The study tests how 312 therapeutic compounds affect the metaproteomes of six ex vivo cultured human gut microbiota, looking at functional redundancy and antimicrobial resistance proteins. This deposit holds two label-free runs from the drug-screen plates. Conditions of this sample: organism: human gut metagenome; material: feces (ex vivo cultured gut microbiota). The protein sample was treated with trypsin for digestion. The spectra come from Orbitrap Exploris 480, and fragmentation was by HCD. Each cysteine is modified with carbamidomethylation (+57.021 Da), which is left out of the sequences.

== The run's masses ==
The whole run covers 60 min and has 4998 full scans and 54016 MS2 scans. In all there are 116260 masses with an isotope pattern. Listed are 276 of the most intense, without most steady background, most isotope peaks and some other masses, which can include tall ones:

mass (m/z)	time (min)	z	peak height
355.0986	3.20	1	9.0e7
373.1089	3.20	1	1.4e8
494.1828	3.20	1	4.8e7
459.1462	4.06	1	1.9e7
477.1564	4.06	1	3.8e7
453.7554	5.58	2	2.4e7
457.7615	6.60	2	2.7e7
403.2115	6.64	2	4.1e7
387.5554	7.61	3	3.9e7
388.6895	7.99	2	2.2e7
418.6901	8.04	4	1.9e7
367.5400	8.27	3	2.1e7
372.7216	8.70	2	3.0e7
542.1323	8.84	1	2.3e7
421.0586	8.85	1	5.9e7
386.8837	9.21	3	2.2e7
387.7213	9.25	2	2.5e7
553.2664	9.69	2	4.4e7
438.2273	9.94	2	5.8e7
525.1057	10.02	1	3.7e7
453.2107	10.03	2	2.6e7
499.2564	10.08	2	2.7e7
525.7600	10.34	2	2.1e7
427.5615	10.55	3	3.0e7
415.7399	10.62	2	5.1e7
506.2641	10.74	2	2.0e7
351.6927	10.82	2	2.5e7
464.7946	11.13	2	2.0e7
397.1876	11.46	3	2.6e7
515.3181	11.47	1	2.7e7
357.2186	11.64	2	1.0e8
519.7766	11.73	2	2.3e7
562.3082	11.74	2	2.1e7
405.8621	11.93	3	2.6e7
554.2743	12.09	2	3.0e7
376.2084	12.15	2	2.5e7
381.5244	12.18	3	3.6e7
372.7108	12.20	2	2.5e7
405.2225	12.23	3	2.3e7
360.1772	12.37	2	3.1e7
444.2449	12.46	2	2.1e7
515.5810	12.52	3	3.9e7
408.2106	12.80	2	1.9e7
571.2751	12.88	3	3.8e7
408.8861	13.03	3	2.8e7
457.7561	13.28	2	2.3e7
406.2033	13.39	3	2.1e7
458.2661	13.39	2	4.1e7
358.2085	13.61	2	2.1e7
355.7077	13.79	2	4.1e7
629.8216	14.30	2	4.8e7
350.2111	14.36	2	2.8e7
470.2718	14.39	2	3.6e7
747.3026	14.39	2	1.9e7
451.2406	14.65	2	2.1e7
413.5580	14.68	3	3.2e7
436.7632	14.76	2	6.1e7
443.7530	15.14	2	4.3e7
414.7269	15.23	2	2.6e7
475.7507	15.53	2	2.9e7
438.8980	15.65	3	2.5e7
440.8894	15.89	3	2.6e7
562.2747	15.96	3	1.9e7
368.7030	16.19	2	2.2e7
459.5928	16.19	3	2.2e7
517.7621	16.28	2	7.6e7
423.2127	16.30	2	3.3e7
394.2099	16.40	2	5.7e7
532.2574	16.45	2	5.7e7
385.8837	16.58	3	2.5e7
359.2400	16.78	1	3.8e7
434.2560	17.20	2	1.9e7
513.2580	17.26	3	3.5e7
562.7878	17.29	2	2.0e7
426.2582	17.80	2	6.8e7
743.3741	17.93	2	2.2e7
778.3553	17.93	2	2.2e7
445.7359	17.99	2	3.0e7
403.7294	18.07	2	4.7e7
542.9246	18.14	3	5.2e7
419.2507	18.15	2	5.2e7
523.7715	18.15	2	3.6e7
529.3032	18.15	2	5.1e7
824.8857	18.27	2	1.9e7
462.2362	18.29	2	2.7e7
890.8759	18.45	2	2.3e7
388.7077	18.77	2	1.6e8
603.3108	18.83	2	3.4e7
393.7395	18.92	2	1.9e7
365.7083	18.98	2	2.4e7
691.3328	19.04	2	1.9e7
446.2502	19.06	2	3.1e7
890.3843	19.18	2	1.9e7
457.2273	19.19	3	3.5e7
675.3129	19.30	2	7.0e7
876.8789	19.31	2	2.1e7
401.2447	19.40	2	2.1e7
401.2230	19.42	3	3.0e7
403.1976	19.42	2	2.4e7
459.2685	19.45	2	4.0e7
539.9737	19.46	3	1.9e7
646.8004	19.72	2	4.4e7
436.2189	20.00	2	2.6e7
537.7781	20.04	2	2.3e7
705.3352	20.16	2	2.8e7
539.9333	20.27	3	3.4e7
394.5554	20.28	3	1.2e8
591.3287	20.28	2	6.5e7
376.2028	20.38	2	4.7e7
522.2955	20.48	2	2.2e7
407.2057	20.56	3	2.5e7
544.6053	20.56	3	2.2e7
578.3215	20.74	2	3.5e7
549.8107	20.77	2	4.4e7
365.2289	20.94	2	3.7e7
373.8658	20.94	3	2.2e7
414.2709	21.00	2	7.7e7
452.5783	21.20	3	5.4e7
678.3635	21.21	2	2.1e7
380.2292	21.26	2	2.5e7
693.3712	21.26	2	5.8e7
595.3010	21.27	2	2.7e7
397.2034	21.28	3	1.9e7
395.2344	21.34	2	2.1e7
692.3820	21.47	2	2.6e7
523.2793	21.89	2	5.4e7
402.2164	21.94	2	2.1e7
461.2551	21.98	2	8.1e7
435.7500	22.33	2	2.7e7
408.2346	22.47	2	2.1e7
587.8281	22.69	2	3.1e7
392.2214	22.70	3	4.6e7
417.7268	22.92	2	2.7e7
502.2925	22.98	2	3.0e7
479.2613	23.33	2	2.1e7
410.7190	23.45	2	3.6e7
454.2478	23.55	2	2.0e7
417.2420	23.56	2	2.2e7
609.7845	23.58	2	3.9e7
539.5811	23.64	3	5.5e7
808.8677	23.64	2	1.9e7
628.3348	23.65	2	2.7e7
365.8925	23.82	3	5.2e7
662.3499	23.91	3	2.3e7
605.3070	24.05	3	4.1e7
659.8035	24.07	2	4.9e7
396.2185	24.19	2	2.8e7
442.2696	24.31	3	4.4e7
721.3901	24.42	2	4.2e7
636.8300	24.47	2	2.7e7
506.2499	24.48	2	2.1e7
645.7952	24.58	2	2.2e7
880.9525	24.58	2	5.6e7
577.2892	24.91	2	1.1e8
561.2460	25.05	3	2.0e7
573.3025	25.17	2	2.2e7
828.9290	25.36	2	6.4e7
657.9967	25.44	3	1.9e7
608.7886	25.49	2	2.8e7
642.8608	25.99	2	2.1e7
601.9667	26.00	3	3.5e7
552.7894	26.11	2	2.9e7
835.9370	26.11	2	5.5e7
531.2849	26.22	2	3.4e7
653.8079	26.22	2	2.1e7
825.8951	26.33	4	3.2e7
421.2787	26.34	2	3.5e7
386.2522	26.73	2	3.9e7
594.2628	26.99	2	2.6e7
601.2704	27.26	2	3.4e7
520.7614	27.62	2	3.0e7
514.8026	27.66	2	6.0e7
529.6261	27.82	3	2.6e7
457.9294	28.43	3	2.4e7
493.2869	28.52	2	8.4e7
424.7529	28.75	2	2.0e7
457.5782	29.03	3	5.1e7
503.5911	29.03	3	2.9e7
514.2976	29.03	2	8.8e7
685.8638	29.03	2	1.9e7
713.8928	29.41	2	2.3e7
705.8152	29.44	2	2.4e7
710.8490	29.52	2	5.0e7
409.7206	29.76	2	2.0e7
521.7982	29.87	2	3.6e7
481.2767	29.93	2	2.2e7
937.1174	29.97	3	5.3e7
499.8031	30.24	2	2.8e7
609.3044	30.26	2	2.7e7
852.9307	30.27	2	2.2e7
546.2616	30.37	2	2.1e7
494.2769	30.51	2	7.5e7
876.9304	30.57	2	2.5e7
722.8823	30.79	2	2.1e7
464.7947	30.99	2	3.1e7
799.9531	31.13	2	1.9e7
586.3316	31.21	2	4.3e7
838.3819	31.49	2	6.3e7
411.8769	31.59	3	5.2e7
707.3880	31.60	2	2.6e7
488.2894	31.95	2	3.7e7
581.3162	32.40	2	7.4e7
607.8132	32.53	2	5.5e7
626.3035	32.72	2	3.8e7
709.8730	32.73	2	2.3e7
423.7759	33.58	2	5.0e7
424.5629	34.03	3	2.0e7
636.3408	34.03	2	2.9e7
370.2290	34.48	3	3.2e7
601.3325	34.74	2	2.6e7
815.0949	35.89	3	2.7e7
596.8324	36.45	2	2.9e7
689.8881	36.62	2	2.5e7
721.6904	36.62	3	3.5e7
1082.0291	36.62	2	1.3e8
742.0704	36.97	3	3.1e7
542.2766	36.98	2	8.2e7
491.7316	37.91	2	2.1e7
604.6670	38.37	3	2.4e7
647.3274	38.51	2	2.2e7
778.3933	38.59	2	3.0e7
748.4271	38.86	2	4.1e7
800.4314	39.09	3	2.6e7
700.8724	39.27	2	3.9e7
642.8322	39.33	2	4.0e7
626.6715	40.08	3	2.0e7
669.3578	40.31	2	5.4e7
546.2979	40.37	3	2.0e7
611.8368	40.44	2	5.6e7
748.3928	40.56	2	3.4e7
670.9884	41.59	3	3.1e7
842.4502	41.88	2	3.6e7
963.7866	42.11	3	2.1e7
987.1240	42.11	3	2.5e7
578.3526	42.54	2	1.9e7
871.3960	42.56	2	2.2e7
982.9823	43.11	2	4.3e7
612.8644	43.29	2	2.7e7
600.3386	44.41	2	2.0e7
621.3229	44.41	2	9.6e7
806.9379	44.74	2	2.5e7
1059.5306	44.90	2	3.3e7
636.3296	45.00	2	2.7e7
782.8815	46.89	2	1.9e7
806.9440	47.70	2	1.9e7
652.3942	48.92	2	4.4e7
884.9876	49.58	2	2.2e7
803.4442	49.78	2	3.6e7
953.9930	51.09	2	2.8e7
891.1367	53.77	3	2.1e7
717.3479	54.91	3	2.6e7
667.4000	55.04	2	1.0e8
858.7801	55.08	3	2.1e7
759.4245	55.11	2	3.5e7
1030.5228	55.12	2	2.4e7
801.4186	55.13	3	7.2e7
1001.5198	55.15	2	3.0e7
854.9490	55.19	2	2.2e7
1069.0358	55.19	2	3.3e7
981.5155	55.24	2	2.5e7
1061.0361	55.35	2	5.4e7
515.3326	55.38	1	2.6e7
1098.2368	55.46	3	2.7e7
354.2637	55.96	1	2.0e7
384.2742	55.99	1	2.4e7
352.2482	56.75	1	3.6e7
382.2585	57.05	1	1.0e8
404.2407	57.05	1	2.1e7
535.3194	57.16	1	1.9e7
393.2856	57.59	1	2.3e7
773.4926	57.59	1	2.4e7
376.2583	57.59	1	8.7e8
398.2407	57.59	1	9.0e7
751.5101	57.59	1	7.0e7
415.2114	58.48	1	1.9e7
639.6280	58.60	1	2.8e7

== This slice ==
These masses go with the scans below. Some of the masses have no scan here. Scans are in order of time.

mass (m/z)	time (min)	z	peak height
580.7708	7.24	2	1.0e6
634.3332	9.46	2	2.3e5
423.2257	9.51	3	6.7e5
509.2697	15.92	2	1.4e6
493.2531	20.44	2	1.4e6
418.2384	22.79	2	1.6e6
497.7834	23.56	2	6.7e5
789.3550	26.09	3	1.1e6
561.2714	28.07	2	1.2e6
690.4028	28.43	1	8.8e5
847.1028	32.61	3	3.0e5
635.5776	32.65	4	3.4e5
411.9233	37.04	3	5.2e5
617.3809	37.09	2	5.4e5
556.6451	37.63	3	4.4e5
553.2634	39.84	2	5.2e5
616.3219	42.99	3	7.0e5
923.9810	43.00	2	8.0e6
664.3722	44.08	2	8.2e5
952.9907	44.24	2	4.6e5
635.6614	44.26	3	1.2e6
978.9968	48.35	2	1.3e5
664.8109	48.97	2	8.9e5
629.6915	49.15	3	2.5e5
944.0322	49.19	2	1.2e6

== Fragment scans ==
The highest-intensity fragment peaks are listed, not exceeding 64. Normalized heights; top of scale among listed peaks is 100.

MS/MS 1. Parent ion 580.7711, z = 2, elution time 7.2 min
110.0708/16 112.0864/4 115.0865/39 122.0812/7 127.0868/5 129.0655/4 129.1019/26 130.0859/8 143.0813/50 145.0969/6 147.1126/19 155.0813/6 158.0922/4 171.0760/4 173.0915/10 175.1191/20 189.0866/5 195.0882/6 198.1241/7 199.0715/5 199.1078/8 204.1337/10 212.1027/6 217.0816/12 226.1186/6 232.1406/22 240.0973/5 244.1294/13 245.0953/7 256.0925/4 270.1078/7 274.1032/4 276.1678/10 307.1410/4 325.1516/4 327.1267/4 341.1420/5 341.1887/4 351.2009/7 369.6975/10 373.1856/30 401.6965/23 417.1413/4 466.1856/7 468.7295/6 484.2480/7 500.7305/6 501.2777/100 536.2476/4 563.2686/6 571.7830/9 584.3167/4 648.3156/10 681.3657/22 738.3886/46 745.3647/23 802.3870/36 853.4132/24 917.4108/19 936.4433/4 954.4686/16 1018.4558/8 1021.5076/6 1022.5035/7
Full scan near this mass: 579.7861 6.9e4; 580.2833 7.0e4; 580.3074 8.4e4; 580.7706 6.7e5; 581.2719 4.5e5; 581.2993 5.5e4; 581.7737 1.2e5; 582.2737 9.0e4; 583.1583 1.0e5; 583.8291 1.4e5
Match: AATDGPM[Oxidation]PQTR
Certainty: 99%
What each peak is: 175.1191 y1, 276.1678 y2, 501.2777 y4, 648.3156 y5, 745.3647 y6, 373.1856 y6^2, 802.3870 y7, 401.6965 y7^2, 917.4108 y8, 1018.4558 y9, 143.0813 b2, 244.1294 b3, 158.0922 y1-17, 484.2480 y4-17, 584.3167 y5-64, 681.3657 y6-64, 341.1887 y6-64^2, 738.3886 y7-64, 369.6975 y7-64^2, 853.4132 y8-64, 954.4686 y9-64, 500.7305 y9-18^2, 536.2476 y10-18^2, 226.1186 b3-18, 341.1420 b4-18, 115.0865 a2, 127.0868 internal-GP-28, 145.0969 internal-AT-28, 155.0813 internal-GP, 173.0915 internal-AT, 189.0866 internal-TD-28, 199.0715 internal-TD-18, 217.0816 internal-TD, 245.0953 internal-PM[Oxidation], 256.0925 internal-TDG-18, 270.1078 internal-DGP, 274.1032 internal-TDG, 417.1413 internal-DGPM[Oxidation], 112.0864 R-17 immonium

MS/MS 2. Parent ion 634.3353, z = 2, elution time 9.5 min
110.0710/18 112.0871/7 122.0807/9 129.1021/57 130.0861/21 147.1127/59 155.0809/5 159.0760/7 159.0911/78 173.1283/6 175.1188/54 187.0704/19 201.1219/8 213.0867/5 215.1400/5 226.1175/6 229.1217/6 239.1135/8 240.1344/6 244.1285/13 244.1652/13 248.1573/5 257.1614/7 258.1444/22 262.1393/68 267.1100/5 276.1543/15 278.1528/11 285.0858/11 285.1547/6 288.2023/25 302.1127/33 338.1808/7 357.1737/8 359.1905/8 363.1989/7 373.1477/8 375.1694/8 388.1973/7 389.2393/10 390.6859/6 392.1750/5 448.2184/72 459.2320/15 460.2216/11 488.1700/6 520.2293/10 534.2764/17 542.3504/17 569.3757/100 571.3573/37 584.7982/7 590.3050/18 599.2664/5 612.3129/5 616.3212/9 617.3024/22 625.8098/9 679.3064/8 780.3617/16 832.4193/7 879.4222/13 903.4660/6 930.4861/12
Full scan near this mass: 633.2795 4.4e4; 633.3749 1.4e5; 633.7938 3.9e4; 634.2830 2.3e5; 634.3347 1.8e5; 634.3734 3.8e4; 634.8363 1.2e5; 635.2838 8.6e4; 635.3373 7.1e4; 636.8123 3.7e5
Match: VTHEQNAVIEK
Certainty: 99%
What each peak is: 147.1127 y1, 276.1543 y2, 389.2393 y3, 930.4861 y8, 534.2764 y9^2, 584.7982 y10^2, 201.1219 b2, 338.1808 b3, 780.3617 b7, 390.6859 b7^2, 879.4222 b8, 129.1021 y1-18, 130.0861 y1-17, 258.1444 y2-18, 173.1283 a2, 285.1547 internal-NAV, 110.0710 H immonium

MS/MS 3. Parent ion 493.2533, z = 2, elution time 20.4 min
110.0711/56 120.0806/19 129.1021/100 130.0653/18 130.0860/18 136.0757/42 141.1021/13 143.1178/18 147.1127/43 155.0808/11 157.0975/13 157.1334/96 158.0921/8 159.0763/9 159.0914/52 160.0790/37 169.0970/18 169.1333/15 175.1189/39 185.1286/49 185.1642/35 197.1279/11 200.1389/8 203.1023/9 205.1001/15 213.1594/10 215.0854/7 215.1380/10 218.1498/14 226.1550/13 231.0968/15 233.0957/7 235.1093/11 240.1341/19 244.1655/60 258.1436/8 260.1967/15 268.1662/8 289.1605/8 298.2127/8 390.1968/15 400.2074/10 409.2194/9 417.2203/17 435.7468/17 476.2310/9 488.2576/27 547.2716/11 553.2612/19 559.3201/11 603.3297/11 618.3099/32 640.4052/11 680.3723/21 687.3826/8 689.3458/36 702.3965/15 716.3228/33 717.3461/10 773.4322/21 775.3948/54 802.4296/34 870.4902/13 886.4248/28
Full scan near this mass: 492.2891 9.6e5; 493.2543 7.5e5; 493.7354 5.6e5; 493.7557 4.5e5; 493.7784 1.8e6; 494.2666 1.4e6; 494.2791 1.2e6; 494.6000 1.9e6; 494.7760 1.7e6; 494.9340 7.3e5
Match: VGIYYNEK
Certainty: 99%
What each peak is: 147.1127 y1, 390.1968 y3, 553.2612 y4, 716.3228 y5, 886.4248 y7, 157.0975 b2, 130.0860 y1-17, 258.1436 y2-18, 129.1021 a2, 136.0757 Y immonium

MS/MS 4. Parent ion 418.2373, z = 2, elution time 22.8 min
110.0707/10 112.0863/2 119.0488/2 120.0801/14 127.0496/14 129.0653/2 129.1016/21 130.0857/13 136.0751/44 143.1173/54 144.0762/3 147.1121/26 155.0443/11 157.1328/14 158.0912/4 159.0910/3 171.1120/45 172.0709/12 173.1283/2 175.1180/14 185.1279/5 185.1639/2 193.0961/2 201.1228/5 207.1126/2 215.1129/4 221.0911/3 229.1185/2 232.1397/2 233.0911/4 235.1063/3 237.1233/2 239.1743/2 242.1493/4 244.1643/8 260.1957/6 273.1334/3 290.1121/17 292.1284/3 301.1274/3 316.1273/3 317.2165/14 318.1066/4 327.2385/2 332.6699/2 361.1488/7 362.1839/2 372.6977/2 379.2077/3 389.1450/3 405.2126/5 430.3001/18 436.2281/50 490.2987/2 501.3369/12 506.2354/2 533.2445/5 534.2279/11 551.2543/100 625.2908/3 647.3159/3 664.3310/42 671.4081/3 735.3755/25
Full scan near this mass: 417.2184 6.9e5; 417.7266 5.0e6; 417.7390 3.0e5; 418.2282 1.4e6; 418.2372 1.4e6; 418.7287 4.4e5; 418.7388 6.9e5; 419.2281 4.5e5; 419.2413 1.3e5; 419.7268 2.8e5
Match: GNYALGIK
Certainty: 95%
What each peak is: 147.1121 y1, 260.1957 y2, 317.2165 y3, 430.3001 y4, 501.3369 y5, 172.0709 b2, 129.1016 y1-18, 130.0857 y1-17, 155.0443 b2-17, 318.1066 b3-17, 389.1450 b4-17, 144.0762 a2, 242.1493 internal-ALG, 405.2126 internal-YALG, 136.0751 Y immonium

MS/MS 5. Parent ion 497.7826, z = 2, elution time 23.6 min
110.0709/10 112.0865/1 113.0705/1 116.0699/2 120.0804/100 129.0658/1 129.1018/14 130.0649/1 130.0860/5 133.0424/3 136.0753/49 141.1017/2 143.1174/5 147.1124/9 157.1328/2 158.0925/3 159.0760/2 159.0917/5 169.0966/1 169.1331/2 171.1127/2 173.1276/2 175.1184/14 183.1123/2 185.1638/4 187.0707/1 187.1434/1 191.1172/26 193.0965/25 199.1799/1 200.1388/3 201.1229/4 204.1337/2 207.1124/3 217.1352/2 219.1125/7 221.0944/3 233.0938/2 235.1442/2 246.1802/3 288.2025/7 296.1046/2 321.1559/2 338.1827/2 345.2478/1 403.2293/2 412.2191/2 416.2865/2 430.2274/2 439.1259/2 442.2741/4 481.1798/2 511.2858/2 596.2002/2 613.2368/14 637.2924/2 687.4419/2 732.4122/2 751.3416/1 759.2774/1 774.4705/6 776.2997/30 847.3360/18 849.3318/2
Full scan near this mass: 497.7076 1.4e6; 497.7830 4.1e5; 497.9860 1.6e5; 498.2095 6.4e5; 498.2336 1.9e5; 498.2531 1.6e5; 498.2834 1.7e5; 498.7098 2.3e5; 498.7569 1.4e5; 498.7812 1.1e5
Match: GYSGTLAVVK
Certainty: 99%
What each peak is: 147.1124 y1, 246.1802 y2, 345.2478 y3, 416.2865 y4, 687.4419 y7, 774.4705 y8, 221.0944 b2, 129.1018 y1-18, 130.0860 y1-17, 193.0965 a2, 136.0753 Y immonium

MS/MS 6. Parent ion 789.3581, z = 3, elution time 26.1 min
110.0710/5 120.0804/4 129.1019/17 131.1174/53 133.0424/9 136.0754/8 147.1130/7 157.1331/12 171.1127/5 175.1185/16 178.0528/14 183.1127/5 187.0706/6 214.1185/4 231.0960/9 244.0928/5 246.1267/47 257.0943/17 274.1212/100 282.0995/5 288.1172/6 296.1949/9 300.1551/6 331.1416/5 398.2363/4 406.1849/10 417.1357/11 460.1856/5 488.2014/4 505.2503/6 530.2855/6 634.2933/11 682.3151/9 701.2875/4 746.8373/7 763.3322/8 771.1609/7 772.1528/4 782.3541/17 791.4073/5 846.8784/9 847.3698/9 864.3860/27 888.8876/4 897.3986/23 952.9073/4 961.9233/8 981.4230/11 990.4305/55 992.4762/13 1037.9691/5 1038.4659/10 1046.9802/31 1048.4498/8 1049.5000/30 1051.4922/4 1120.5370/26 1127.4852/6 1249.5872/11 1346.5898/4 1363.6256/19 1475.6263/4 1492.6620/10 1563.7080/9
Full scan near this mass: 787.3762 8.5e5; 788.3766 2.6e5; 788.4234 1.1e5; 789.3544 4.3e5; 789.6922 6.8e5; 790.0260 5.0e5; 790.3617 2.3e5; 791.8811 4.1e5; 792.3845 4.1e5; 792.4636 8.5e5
Match: LCIGETEAENEAGKTEEVCAR
Certainty: 99%
What each peak is: 175.1185 y1, 406.1849 y3, 505.2503 y4, 634.2933 y5, 763.3322 y6, 864.3860 y7, 992.4762 y8, 1049.5000 y9, 1120.5370 y10, 1249.5872 y11, 1363.6256 y12, 682.3151 y12^2, 1492.6620 y13, 746.8373 y13^2, 1563.7080 y14, 782.3541 y14^2, 846.8784 y15^2, 897.3986 y16^2, 961.9233 y17^2, 990.4305 y18^2, 1046.9802 y19^2, 274.1212 b2, 1346.5898 y12-17, 1475.6263 y13-17, 888.8876 y16-17^2, 952.9073 y17-18^2, 981.4230 y18-18^2, 1037.9691 y19-18^2, 1038.4659 y19-17^2, 246.1267 a2, 171.1127 internal-IG, 187.0706 internal-GE, 231.0960 internal-ET, 244.0928 internal-EN, 288.1172 internal-GET, 300.1551 internal-IGE, 331.1416 internal-CIG, 460.1856 internal-CIGE, 133.0424 C(cam) immonium

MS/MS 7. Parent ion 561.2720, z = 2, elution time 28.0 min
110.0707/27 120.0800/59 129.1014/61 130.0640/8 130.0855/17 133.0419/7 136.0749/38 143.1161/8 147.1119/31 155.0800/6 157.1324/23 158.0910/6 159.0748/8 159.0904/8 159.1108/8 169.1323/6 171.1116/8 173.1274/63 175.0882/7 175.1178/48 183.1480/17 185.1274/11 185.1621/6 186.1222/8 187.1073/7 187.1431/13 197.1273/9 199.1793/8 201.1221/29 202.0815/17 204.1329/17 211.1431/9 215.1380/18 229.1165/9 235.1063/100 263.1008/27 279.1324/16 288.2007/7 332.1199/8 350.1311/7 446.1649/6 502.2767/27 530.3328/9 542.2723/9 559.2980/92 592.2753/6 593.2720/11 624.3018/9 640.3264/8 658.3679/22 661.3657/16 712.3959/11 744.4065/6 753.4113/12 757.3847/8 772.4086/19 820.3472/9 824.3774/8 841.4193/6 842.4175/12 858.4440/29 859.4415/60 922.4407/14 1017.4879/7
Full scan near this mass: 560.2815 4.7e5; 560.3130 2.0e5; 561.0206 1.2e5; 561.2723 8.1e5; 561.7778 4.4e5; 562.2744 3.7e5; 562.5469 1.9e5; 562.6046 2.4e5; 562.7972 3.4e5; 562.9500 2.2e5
Match: DFSNVGPMVR
Certainty: 99%
What each peak is: 175.1178 y1, 502.2767 y4, 559.2980 y5, 658.3679 y6, 772.4086 y7, 859.4415 y8, 263.1008 b2, 350.1311 b3, 158.0910 y1-17, 542.2723 y5-17, 842.4175 y8-17, 332.1199 b3-18, 446.1649 b4-18, 235.1063 a2, 155.0800 internal-GP, 202.0815 internal-SN, 120.0800 F immonium

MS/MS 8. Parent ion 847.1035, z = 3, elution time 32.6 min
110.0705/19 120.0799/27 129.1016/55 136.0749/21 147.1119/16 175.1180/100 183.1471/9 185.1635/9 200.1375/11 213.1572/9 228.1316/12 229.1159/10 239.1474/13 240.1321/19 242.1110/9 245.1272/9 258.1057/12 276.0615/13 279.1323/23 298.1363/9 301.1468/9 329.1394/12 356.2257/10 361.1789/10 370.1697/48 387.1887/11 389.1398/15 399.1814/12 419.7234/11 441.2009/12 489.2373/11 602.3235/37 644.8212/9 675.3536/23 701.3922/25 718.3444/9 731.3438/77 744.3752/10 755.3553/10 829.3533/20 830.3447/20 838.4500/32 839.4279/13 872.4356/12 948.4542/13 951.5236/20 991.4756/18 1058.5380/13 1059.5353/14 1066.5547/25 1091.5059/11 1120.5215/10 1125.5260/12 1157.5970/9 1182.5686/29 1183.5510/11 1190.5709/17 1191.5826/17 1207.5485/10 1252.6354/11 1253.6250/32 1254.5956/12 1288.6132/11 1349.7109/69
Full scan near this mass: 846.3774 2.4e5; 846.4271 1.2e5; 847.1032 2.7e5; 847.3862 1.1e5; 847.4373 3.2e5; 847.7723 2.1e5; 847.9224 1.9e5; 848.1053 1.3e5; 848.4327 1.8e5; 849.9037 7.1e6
Match: KQVFSTAADNQPSVDIHVLQGER
Certainty: 90%
What each peak is: 175.1180 y1, 361.1789 y3, 489.2373 y4, 245.1272 y4^2, 602.3235 y5, 701.3922 y6, 838.4500 y7, 419.7234 y7^2, 951.5236 y8, 1066.5547 y9, 1252.6354 y11, 1349.7109 y12, 675.3536 y12^2, 356.2257 b3, 948.4542 b9, 1190.5709 b11, 239.1474 b2-18, 240.1321 b2-17, 120.0799 b2-18^2, 258.1057 internal-AAD, 399.1814 internal-PSVD, 110.0705 H immonium, 1191.5826 b11 13C

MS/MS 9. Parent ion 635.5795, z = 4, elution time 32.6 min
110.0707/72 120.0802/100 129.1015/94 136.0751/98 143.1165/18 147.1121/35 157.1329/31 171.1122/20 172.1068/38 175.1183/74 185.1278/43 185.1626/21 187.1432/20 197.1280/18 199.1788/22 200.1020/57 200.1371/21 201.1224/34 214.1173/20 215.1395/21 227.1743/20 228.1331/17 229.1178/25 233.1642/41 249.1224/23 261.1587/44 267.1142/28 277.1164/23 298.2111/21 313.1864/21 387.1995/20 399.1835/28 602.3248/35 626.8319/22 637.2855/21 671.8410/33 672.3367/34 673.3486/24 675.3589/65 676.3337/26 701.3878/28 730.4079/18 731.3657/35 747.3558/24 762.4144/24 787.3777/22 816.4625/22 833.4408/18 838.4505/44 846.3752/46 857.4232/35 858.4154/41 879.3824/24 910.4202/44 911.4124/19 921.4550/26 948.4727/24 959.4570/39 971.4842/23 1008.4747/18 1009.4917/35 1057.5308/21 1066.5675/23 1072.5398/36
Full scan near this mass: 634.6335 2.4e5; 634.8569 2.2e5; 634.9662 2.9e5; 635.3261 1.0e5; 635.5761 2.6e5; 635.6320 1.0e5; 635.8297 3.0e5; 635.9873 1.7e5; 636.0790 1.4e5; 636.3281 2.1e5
The same neutral mass as scan 8, at another charge and at about the same time. The peaks in common include that scan's b9, y1, y5, y6, y7, y9 and y12^2.
Match: KQVFSTAADNQPSVDIHVLQGER
Certainty: 90%
What each peak is: 175.1183 y1, 602.3248 y5, 701.3878 y6, 838.4505 y7, 1066.5675 y9, 626.8319 y11^2, 675.3589 y12^2, 762.4144 b7, 833.4408 b8, 948.4727 b9, 120.0802 b2-18^2, 399.1835 internal-PSVD, 110.0707 H immonium

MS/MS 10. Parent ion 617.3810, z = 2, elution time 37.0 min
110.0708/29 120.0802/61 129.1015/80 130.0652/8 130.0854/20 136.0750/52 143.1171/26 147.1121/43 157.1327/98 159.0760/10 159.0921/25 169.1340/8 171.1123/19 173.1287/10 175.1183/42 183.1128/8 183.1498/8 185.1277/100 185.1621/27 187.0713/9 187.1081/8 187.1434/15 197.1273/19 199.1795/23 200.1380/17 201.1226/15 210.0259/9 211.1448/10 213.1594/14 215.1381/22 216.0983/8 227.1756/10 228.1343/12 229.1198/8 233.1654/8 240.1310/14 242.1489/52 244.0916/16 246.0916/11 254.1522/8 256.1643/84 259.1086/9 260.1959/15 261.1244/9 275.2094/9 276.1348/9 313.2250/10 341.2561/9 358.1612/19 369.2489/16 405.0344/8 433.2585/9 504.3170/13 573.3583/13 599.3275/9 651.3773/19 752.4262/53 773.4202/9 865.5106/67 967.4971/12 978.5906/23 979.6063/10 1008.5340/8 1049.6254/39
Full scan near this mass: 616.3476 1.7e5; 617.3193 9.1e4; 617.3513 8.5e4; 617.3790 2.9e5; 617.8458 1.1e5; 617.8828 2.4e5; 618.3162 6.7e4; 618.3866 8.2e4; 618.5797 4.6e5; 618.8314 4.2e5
Match: ALAILTFTQKK
Certainty: 99%
What each peak is: 147.1121 y1, 275.2094 y2, 504.3170 y4, 651.3773 y5, 752.4262 y6, 865.5106 y7, 433.2585 y7^2, 978.5906 y8, 1049.6254 y9, 185.1277 b2, 256.1643 b3, 369.2489 b4, 129.1015 y1-18, 130.0854 y1-17, 157.1327 a2, 187.1434 internal-LT-28, 197.1273 internal-LT-18, 199.1795 internal-IL-28, 215.1381 internal-LT, 227.1756 internal-IL, 120.0802 F immonium

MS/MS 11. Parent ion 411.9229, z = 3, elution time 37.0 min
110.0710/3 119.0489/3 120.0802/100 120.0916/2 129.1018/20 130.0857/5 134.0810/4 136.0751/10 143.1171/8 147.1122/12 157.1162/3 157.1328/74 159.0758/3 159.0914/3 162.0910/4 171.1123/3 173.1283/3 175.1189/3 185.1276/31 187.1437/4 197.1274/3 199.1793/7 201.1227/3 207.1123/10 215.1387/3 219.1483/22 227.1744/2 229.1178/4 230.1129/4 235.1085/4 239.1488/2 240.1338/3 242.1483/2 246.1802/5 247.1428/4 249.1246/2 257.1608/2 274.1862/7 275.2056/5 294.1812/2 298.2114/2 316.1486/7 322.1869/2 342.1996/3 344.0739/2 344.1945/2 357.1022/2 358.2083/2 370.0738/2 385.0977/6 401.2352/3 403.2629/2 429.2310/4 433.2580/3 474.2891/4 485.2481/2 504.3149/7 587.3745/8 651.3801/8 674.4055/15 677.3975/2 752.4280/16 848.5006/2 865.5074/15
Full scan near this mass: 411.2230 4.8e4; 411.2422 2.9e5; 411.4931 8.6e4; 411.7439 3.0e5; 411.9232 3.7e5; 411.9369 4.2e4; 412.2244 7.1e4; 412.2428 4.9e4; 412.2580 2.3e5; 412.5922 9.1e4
The same neutral mass as scan 10, in a different charge state and at about the same time. Recurring here: scan 10's b2, y1, y2, y4, y5, y6, y7 and y7^2.
Match: ALAILTFTQKK
Certainty: 99%
What each peak is: 147.1122 y1, 275.2056 y2, 403.2629 y3, 504.3149 y4, 651.3801 y5, 752.4280 y6, 865.5074 y7, 433.2580 y7^2, 185.1276 b2, 129.1018 y1-18, 130.0857 y1-17, 157.1328 a2, 187.1437 internal-LT-28, 197.1274 internal-LT-18, 199.1793 internal-IL-28, 215.1387 internal-LT, 227.1744 internal-IL, 230.1129 internal-TQ, 249.1246 internal-TF, 257.1608 internal-QK, 298.2114 internal-LAI, 358.2083 internal-TQK, 120.0802 F immonium

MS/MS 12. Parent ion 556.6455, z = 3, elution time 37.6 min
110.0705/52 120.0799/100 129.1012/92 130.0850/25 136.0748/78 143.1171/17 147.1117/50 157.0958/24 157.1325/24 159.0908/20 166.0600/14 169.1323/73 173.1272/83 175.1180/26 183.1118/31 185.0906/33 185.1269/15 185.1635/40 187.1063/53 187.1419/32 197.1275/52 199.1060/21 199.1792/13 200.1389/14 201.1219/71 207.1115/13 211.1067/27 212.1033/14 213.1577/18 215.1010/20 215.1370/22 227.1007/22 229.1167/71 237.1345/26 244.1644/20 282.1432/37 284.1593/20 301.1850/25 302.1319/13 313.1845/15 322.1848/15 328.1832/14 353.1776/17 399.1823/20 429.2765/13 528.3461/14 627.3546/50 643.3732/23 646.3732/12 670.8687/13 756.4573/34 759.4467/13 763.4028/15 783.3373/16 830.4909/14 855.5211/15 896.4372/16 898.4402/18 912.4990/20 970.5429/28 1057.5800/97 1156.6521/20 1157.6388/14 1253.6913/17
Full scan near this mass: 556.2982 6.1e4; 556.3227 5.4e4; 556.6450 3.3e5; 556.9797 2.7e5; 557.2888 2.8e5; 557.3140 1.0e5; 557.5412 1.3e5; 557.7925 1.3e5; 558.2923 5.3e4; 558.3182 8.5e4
Match: LDVSPVSDVLDVKGPK
Certainty: 99%
What each peak is: 147.1117 y1, 244.1644 y2, 301.1850 y3, 429.2765 y4, 528.3461 y5, 643.3732 y6, 756.4573 y7, 855.5211 y8, 970.5429 y9, 1057.5800 y10, 1156.6521 y11, 1253.6913 y12, 627.3546 y12^2, 670.8687 y13^2, 229.1167 b2, 328.1832 b3, 129.1012 y1-18, 130.0850 y1-17, 284.1593 y3-17, 313.1845 y6-18^2, 211.1067 b2-18, 201.1219 a2, 302.1319 internal-DVS, 399.1823 internal-DVSP

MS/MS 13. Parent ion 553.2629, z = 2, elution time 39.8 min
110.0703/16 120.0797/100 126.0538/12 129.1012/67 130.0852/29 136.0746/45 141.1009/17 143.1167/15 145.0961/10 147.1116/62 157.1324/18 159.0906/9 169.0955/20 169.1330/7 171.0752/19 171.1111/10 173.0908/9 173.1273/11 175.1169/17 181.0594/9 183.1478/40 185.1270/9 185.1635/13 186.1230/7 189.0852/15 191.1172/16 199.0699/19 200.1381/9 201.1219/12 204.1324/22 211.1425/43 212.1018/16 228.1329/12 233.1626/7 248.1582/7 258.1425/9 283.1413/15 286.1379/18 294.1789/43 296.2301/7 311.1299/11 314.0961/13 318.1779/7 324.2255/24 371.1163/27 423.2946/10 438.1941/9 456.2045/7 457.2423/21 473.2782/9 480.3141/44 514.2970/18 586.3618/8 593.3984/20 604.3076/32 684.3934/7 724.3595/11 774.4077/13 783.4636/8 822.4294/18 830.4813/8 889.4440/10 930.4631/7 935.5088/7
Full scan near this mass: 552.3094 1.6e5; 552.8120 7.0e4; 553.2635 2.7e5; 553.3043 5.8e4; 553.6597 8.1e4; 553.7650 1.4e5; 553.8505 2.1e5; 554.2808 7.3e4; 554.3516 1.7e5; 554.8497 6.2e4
Match: ESDGLFYFK
Certainty: 99%
What each peak is: 147.1116 y1, 294.1789 y2, 457.2423 y3, 604.3076 y4, 774.4077 y6, 889.4440 y7, 129.1012 y1-18, 130.0852 y1-17, 199.0699 b2-18, 314.0961 b3-18, 371.1163 b4-18, 189.0852 a2, 286.1379 internal-DGL, 318.1779 internal-GLF, 120.0797 F immonium, 136.0746 Y immonium

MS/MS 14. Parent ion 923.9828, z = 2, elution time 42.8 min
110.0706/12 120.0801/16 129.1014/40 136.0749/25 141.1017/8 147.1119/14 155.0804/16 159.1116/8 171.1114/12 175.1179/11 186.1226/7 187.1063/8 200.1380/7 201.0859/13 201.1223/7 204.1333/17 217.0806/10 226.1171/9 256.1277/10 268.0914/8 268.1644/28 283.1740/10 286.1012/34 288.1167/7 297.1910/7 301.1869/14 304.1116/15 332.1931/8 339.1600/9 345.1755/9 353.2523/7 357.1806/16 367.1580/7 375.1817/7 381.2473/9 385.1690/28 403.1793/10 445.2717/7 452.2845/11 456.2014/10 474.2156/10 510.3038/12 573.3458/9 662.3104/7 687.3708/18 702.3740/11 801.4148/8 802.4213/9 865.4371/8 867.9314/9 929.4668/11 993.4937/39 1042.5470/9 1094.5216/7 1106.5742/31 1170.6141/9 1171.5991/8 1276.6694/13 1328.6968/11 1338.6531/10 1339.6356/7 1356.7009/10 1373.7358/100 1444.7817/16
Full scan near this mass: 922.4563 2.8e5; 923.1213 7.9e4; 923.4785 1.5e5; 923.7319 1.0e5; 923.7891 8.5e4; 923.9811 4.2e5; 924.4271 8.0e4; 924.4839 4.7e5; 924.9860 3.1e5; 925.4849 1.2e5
Match: ESSVAPGLLAGYEQLQGK
Certainty: 99%
What each peak is: 147.1119 y1, 204.1333 y2, 332.1931 y3, 445.2717 y4, 702.3740 y6, 865.4371 y7, 993.4937 y9, 1106.5742 y10, 1276.6694 y12, 1373.7358 y13, 687.3708 y13^2, 1444.7817 y14, 217.0806 b2, 304.1116 b3, 403.1793 b4, 474.2156 b5, 129.1014 y1-18, 186.1226 y2-18, 187.1063 y2-17, 1356.7009 y13-17, 286.1012 b3-18, 385.1690 b4-18, 456.2014 b5-18, 155.0804 internal-PG, 171.1114 internal-VA, 226.1171 internal-APG, 268.1644 internal-VAP, 345.1755 internal-SSVA, 381.2473 internal-PGLL, 452.2845 internal-PGLLA, 136.0749 Y immonium

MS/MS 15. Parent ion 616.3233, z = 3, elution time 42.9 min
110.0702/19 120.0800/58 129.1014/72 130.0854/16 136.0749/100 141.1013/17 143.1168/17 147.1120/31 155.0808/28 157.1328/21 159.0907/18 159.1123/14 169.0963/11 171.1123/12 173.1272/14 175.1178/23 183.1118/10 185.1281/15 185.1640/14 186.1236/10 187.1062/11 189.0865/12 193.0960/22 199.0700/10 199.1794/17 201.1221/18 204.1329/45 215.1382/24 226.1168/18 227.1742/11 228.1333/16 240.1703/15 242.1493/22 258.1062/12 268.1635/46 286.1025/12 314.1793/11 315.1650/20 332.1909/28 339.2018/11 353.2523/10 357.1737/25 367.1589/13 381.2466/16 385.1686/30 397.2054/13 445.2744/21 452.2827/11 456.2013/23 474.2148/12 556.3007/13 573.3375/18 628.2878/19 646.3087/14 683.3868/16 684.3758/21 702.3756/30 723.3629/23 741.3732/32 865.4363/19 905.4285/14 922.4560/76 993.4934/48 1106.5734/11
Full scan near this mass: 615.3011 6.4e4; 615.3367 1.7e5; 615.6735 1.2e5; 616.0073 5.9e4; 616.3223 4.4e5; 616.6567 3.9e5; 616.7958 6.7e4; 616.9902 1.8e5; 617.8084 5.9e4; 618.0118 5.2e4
The same neutral mass as scan 14, at another charge and at about the same time. The peaks in common include that scan's y1, y2, y3, y4, y6, y7, y9 and y10.
Match: ESSVAPGLLAGYEQLQGK
Certainty: 99%
What each peak is: 147.1120 y1, 204.1329 y2, 332.1909 y3, 445.2744 y4, 573.3375 y5, 702.3756 y6, 865.4363 y7, 922.4560 y8, 993.4934 y9, 1106.5734 y10, 474.2148 b5, 628.2878 b7, 741.3732 b8, 129.1014 y1-18, 130.0854 y1-17, 186.1236 y2-18, 187.1062 y2-17, 314.1793 y3-18, 315.1650 y3-17, 556.3007 y5-17, 905.4285 y8-17, 199.0700 b2-18, 286.1025 b3-18, 385.1686 b4-18, 456.2013 b5-18, 723.3629 b8-18, 189.0865 a2, 141.1013 internal-AP-28, 143.1168 internal-VA-28, 155.0808 internal-PG, 157.1328 internal-LA-28, 169.0963 internal-AP, 171.1123 internal-VA, 185.1281 internal-LA, 199.1794 internal-LL-28, 226.1168 internal-APG, 227.1742 internal-LL, 242.1493 internal-QL, 258.1062 internal-EQ, 268.1635 internal-VAP, 339.2018 internal-APGL, 381.2466 internal-PGLL, 452.2827 internal-PGLLA, 136.0749 Y immonium

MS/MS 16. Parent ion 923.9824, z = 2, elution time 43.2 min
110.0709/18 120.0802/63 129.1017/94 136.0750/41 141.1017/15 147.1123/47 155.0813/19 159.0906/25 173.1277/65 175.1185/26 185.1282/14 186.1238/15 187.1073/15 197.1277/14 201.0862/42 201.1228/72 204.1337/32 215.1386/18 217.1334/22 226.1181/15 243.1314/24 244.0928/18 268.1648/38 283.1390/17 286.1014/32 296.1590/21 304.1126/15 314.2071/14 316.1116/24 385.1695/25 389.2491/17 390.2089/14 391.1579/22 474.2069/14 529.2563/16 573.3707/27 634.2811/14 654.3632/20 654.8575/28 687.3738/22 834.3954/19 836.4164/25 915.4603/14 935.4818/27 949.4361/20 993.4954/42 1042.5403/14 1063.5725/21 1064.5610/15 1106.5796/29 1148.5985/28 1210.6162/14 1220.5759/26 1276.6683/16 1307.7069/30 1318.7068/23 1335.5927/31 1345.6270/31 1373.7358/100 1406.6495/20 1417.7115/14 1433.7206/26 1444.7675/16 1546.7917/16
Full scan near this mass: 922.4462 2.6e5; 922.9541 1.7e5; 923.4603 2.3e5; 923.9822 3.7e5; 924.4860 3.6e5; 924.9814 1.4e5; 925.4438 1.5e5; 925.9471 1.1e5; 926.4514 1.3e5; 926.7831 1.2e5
The same precursor as scan 14 and at about the same time. Recurring here: that scan's b3, y1, y2, y9, y10, y13, y13^2 and y14.
Match: ESSVAPGLLAGYEQLQGK
Certainty: 90%
What each peak is: 147.1123 y1, 204.1337 y2, 993.4954 y9, 1106.5796 y10, 1373.7358 y13, 687.3738 y13^2, 1444.7675 y14, 304.1126 b3, 129.1017 y1-18, 186.1238 y2-18, 187.1073 y2-17, 286.1014 b3-18, 385.1695 b4-18, 915.4603 precursor-17^2, 226.1181 internal-APG, 268.1648 internal-VAP, 136.0750 Y immonium

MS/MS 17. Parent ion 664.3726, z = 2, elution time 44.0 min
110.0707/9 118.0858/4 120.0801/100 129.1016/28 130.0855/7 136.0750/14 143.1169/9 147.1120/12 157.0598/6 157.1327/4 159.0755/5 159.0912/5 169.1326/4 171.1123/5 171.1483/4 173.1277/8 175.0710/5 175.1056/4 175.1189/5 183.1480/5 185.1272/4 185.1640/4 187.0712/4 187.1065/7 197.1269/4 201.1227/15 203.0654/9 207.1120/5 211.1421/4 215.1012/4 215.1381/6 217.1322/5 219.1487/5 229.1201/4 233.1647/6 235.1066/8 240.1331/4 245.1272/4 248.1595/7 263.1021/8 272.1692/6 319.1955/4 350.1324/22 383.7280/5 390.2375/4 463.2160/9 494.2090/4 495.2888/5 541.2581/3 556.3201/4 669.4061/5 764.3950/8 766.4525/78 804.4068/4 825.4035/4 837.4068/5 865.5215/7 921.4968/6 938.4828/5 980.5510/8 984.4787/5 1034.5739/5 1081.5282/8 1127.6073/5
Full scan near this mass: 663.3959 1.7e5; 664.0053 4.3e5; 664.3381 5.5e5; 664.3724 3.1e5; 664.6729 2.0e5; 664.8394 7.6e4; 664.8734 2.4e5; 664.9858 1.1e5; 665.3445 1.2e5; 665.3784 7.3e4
Match: LSFDVPLANVPR
Certainty: 99%
What each peak is: 175.1189 y1, 272.1692 y2, 556.3201 y5, 669.4061 y6, 766.4525 y7, 383.7280 y7^2, 865.5215 y8, 980.5510 y9, 1127.6073 y10, 201.1227 b2, 463.2160 b4, 173.1277 a2, 157.1327 internal-LA-28, 169.1326 internal-VP-28, 183.1480 internal-PL-28, 185.1272 internal-LA, 187.1065 internal-DV-28, 197.1269 internal-VP, 207.1120 internal-SF-28, 211.1421 internal-PL, 215.1012 internal-DV, 235.1066 internal-SF, 263.1021 internal-FD, 350.1324 internal-SFD, 495.2888 internal-PLANV, 120.0801 F immonium

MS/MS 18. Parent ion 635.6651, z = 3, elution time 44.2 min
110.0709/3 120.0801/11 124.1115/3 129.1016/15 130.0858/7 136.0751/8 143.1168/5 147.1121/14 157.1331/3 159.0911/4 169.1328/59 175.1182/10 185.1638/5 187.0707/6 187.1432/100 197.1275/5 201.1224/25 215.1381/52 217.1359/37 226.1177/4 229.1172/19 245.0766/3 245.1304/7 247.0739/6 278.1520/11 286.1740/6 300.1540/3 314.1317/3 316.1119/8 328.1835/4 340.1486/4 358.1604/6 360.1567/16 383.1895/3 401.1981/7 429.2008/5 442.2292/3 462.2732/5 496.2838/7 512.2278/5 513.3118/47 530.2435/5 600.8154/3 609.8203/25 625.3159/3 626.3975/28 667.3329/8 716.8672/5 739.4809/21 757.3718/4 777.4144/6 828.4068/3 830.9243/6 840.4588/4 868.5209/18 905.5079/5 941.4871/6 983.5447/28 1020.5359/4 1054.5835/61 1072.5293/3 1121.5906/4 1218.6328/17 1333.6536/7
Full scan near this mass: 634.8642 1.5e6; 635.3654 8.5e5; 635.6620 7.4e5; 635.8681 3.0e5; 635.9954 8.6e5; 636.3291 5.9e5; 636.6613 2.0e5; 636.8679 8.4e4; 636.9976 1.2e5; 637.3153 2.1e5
Match: LMDIVDPTDKTVDALMK
Certainty: 99%
What each peak is: 147.1121 y1, 278.1520 y2, 462.2732 y4, 777.4144 y7, 905.5079 y8, 1020.5359 y9, 1121.5906 y10, 1218.6328 y11, 609.8203 y11^2, 1333.6536 y12, 667.3329 y12^2, 716.8672 y13^2, 830.9243 y15^2, 245.1304 b2, 360.1567 b3, 129.1016 y1-18, 130.0858 y1-17, 600.8154 y11-18^2, 217.1359 a2, 300.1540 internal-DAL, 314.1317 internal-DPT, 328.1835 internal-DIV, 442.2292 internal-PTDK
Another precursor seems to contribute: TLADEILPQLR (2+), giving 175.1182 y1, 215.1381 b2, 286.1740 b3, 401.1981 b4, 513.3118 y4, 530.2435 b5, 626.3975 y5, 739.4809 y6, 868.5209 y7, 983.5447 y8, 1054.5835 y9

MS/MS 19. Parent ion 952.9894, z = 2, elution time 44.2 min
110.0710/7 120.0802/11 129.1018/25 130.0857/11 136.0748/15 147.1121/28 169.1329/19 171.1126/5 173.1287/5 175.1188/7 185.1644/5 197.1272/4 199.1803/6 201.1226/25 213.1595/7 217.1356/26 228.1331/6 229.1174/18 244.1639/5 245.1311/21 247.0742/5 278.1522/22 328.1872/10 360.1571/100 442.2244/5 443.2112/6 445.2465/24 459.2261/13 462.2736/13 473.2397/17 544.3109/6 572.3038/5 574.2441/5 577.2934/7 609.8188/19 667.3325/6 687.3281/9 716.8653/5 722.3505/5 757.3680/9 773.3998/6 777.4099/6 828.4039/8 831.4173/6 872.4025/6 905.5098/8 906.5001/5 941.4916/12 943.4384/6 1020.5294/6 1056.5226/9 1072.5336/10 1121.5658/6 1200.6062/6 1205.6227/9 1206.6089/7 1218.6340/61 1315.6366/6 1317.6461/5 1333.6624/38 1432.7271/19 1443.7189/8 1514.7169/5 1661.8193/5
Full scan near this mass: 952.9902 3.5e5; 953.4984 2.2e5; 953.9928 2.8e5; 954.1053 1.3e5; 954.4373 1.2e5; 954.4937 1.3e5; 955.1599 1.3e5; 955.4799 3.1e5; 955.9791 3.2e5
The same neutral mass as scan 18, at another charge and at about the same time. The peaks in common include scan 18's y8, y9, y10, y11, y11^2, y12, y12^2 and y13^2.
Match: LMDIVDPTDKTVDALMK
Certainty: 99%
What each peak is: 147.1121 y1, 278.1522 y2, 462.2736 y4, 577.2934 y5, 777.4099 y7, 905.5098 y8, 1020.5294 y9, 1121.5658 y10, 1218.6340 y11, 609.8188 y11^2, 1333.6624 y12, 667.3325 y12^2, 1432.7271 y13, 716.8653 y13^2, 773.3998 y14^2, 245.1311 b2, 360.1571 b3, 473.2397 b4, 572.3038 b5, 687.3281 b6, 1443.7189 b13, 722.3505 b13^2, 1514.7169 b14, 129.1018 y1-18, 130.0857 y1-17, 445.2465 y4-17, 1200.6062 y11-18, 1315.6366 y12-18, 217.1356 a2, 544.3109 a5, 173.1287 internal-TV-28, 185.1644 internal-IV-28, 201.1226 internal-TV, 213.1595 internal-IV, 229.1174 internal-DI, 247.0742 internal-MD, 328.1872 internal-DIV, 442.2244 internal-PTDK, 443.2112 internal-DIVD, 459.2261 internal-MDIV

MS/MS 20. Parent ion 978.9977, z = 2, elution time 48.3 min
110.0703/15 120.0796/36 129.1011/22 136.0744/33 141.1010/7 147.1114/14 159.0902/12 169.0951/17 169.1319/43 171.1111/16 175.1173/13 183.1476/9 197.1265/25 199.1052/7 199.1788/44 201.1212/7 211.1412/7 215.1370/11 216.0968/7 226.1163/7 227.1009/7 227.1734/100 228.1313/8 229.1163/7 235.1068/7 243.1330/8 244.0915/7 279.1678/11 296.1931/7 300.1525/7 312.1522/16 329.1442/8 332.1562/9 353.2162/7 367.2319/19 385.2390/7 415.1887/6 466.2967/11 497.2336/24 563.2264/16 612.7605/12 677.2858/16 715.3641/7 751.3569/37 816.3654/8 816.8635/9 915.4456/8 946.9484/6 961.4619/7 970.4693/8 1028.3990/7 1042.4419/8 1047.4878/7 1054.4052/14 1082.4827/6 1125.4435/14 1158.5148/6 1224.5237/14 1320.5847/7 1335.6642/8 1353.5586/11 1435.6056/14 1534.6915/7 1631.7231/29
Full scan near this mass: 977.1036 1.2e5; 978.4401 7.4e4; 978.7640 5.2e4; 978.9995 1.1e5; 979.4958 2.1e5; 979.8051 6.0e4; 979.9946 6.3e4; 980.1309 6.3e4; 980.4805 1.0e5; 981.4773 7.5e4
Match: ILVPVDGSENSMHAVEFI
Certainty: 90%
What each peak is: 279.1678 y2, 1047.4878 y9, 1320.5847 y12, 1435.6056 y13, 1631.7231 y15, 816.3654 y15^2, 227.1734 b2, 1158.5148 y10-18, 199.1788 a2, 970.4693 precursor-17^2, 296.1931 internal-VPV, 300.1525 internal-AVE, 312.1522 internal-PVD, 110.0703 H immonium, 120.0796 F immonium, 816.8635 y15^2 13C

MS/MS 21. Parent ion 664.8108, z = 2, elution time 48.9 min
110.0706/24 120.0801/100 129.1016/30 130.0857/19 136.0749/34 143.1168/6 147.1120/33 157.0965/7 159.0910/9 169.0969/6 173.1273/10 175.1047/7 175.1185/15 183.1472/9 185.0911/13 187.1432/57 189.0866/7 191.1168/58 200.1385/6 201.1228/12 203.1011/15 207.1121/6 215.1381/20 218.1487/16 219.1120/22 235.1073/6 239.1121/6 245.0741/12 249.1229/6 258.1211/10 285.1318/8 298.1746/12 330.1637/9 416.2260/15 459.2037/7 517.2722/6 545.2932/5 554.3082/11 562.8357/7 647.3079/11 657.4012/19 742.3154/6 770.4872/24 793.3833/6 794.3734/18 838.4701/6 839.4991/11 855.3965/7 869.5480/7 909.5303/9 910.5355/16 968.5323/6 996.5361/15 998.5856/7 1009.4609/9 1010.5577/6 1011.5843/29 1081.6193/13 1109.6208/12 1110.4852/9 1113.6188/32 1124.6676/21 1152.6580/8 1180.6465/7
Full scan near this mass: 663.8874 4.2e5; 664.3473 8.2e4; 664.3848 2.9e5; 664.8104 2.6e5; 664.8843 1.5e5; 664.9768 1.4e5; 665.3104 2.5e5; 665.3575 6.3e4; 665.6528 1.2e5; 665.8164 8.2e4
Match: AFTSEEFTHFL
Certainty: 80%
What each peak is: 416.2260 y3, 517.2722 y4, 793.3833 y6, 1009.4609 y8, 219.1120 b2, 191.1168 a2, 110.0706 H immonium, 120.0801 F immonium

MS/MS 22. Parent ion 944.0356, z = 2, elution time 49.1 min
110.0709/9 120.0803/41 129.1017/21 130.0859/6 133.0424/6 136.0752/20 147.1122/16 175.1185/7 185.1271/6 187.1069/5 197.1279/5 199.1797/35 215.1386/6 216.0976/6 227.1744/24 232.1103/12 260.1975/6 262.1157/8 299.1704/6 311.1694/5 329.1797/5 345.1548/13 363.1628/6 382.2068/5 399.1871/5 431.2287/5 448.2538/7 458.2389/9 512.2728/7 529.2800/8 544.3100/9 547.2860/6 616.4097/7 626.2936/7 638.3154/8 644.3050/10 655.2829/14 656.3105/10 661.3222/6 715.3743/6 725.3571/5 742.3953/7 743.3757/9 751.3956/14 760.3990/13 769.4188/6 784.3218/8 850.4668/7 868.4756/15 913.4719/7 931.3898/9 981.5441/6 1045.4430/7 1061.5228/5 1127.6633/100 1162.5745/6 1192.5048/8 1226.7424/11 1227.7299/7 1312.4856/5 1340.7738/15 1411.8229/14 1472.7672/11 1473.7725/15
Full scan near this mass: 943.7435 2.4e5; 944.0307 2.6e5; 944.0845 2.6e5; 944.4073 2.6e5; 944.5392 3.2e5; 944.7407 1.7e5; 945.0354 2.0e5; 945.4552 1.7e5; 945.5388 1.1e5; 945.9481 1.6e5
Match: FGGTLANVPATELGSIVIK
Certainty: 99%
What each peak is: 147.1122 y1, 260.1975 y2, 616.4097 y6, 1127.6633 y11, 1226.7424 y12, 1340.7738 y13, 1411.8229 y14, 262.1157 b3, 363.1628 b4, 547.2860 b6, 661.3222 b7, 760.3990 b8, 129.1017 y1-18, 130.0859 y1-17, 345.1548 b4-18, 458.2389 b5-18, 529.2800 b6-18, 644.3050 b7-17, 742.3953 b8-18, 743.3757 b8-17, 185.1271 internal-LA, 197.1279 internal-VP, 215.1386 internal-TL, 216.0976 internal-GGT, 299.1704 internal-LAN, 311.1694 internal-NVP, 329.1797 internal-GGTL, 382.2068 internal-ANVP, 399.1871 internal-PATE, 512.2728 internal-PATEL, 120.0803 F immonium

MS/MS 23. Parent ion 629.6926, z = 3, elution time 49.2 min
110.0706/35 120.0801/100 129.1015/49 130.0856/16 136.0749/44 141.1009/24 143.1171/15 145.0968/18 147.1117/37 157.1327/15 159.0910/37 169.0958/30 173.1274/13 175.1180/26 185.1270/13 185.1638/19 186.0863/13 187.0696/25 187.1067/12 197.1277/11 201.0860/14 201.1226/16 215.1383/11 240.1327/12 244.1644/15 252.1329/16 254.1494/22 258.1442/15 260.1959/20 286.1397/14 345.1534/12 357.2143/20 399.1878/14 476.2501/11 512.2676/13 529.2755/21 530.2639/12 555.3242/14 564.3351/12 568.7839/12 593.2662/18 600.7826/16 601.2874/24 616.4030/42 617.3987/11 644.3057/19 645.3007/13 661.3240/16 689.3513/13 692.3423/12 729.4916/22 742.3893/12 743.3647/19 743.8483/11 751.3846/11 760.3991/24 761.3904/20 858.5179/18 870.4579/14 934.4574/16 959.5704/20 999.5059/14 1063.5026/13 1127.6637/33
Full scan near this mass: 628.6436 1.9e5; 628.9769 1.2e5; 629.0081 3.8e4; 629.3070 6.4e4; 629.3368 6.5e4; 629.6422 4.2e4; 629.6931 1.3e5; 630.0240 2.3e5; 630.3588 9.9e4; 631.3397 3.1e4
The same neutral mass as scan 22, in a different charge state and at about the same time. Shared peaks include scan 22's b7, b8, y1, y2, y6 and y11.
Match: FGGTLANVPATELGSIVIK
Certainty: 99%
What each peak is: 147.1117 y1, 260.1959 y2, 616.4030 y6, 729.4916 y7, 858.5179 y8, 959.5704 y9, 1127.6637 y11, 564.3351 y11^2, 476.2501 b5, 661.3240 b7, 760.3991 b8, 129.1015 y1-18, 130.0856 y1-17, 555.3242 y11-18^2, 345.1534 b4-18, 529.2755 b6-18, 644.3057 b7-17, 742.3893 b8-18, 743.3647 b8-17, 240.1327 internal-LGS-18, 258.1442 internal-LGS, 357.2143 internal-GSIV, 399.1878 internal-PATE, 512.2676 internal-PATEL, 120.0801 F immonium

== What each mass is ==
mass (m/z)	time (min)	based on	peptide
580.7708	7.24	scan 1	AATDGPM[Oxidation]PQTR
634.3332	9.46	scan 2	VTHEQNAVIEK
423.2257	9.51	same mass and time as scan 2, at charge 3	VTHEQNAVIEK
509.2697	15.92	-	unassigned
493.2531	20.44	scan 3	VGIYYNEK
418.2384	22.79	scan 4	GNYALGIK
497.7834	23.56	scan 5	GYSGTLAVVK
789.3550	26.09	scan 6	LCIGETEAENEAGKTEEVCAR
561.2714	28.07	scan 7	DFSNVGPMVR
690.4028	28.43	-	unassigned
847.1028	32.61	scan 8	KQVFSTAADNQPSVDIHVLQGER
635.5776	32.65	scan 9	KQVFSTAADNQPSVDIHVLQGER
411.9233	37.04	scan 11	ALAILTFTQKK
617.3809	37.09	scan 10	ALAILTFTQKK
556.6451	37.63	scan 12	LDVSPVSDVLDVKGPK
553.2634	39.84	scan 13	ESDGLFYFK
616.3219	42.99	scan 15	ESSVAPGLLAGYEQLQGK
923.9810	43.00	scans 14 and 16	ESSVAPGLLAGYEQLQGK
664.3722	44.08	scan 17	LSFDVPLANVPR
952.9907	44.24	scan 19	LMDIVDPTDKTVDALMK
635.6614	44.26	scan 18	LMDIVDPTDKTVDALMK
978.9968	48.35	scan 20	ILVPVDGSENSMHAVEFI
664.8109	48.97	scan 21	AFTSEEFTHFL (uncertain)
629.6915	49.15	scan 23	FGGTLANVPATELGSIVIK
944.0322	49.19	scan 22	FGGTLANVPATELGSIVIK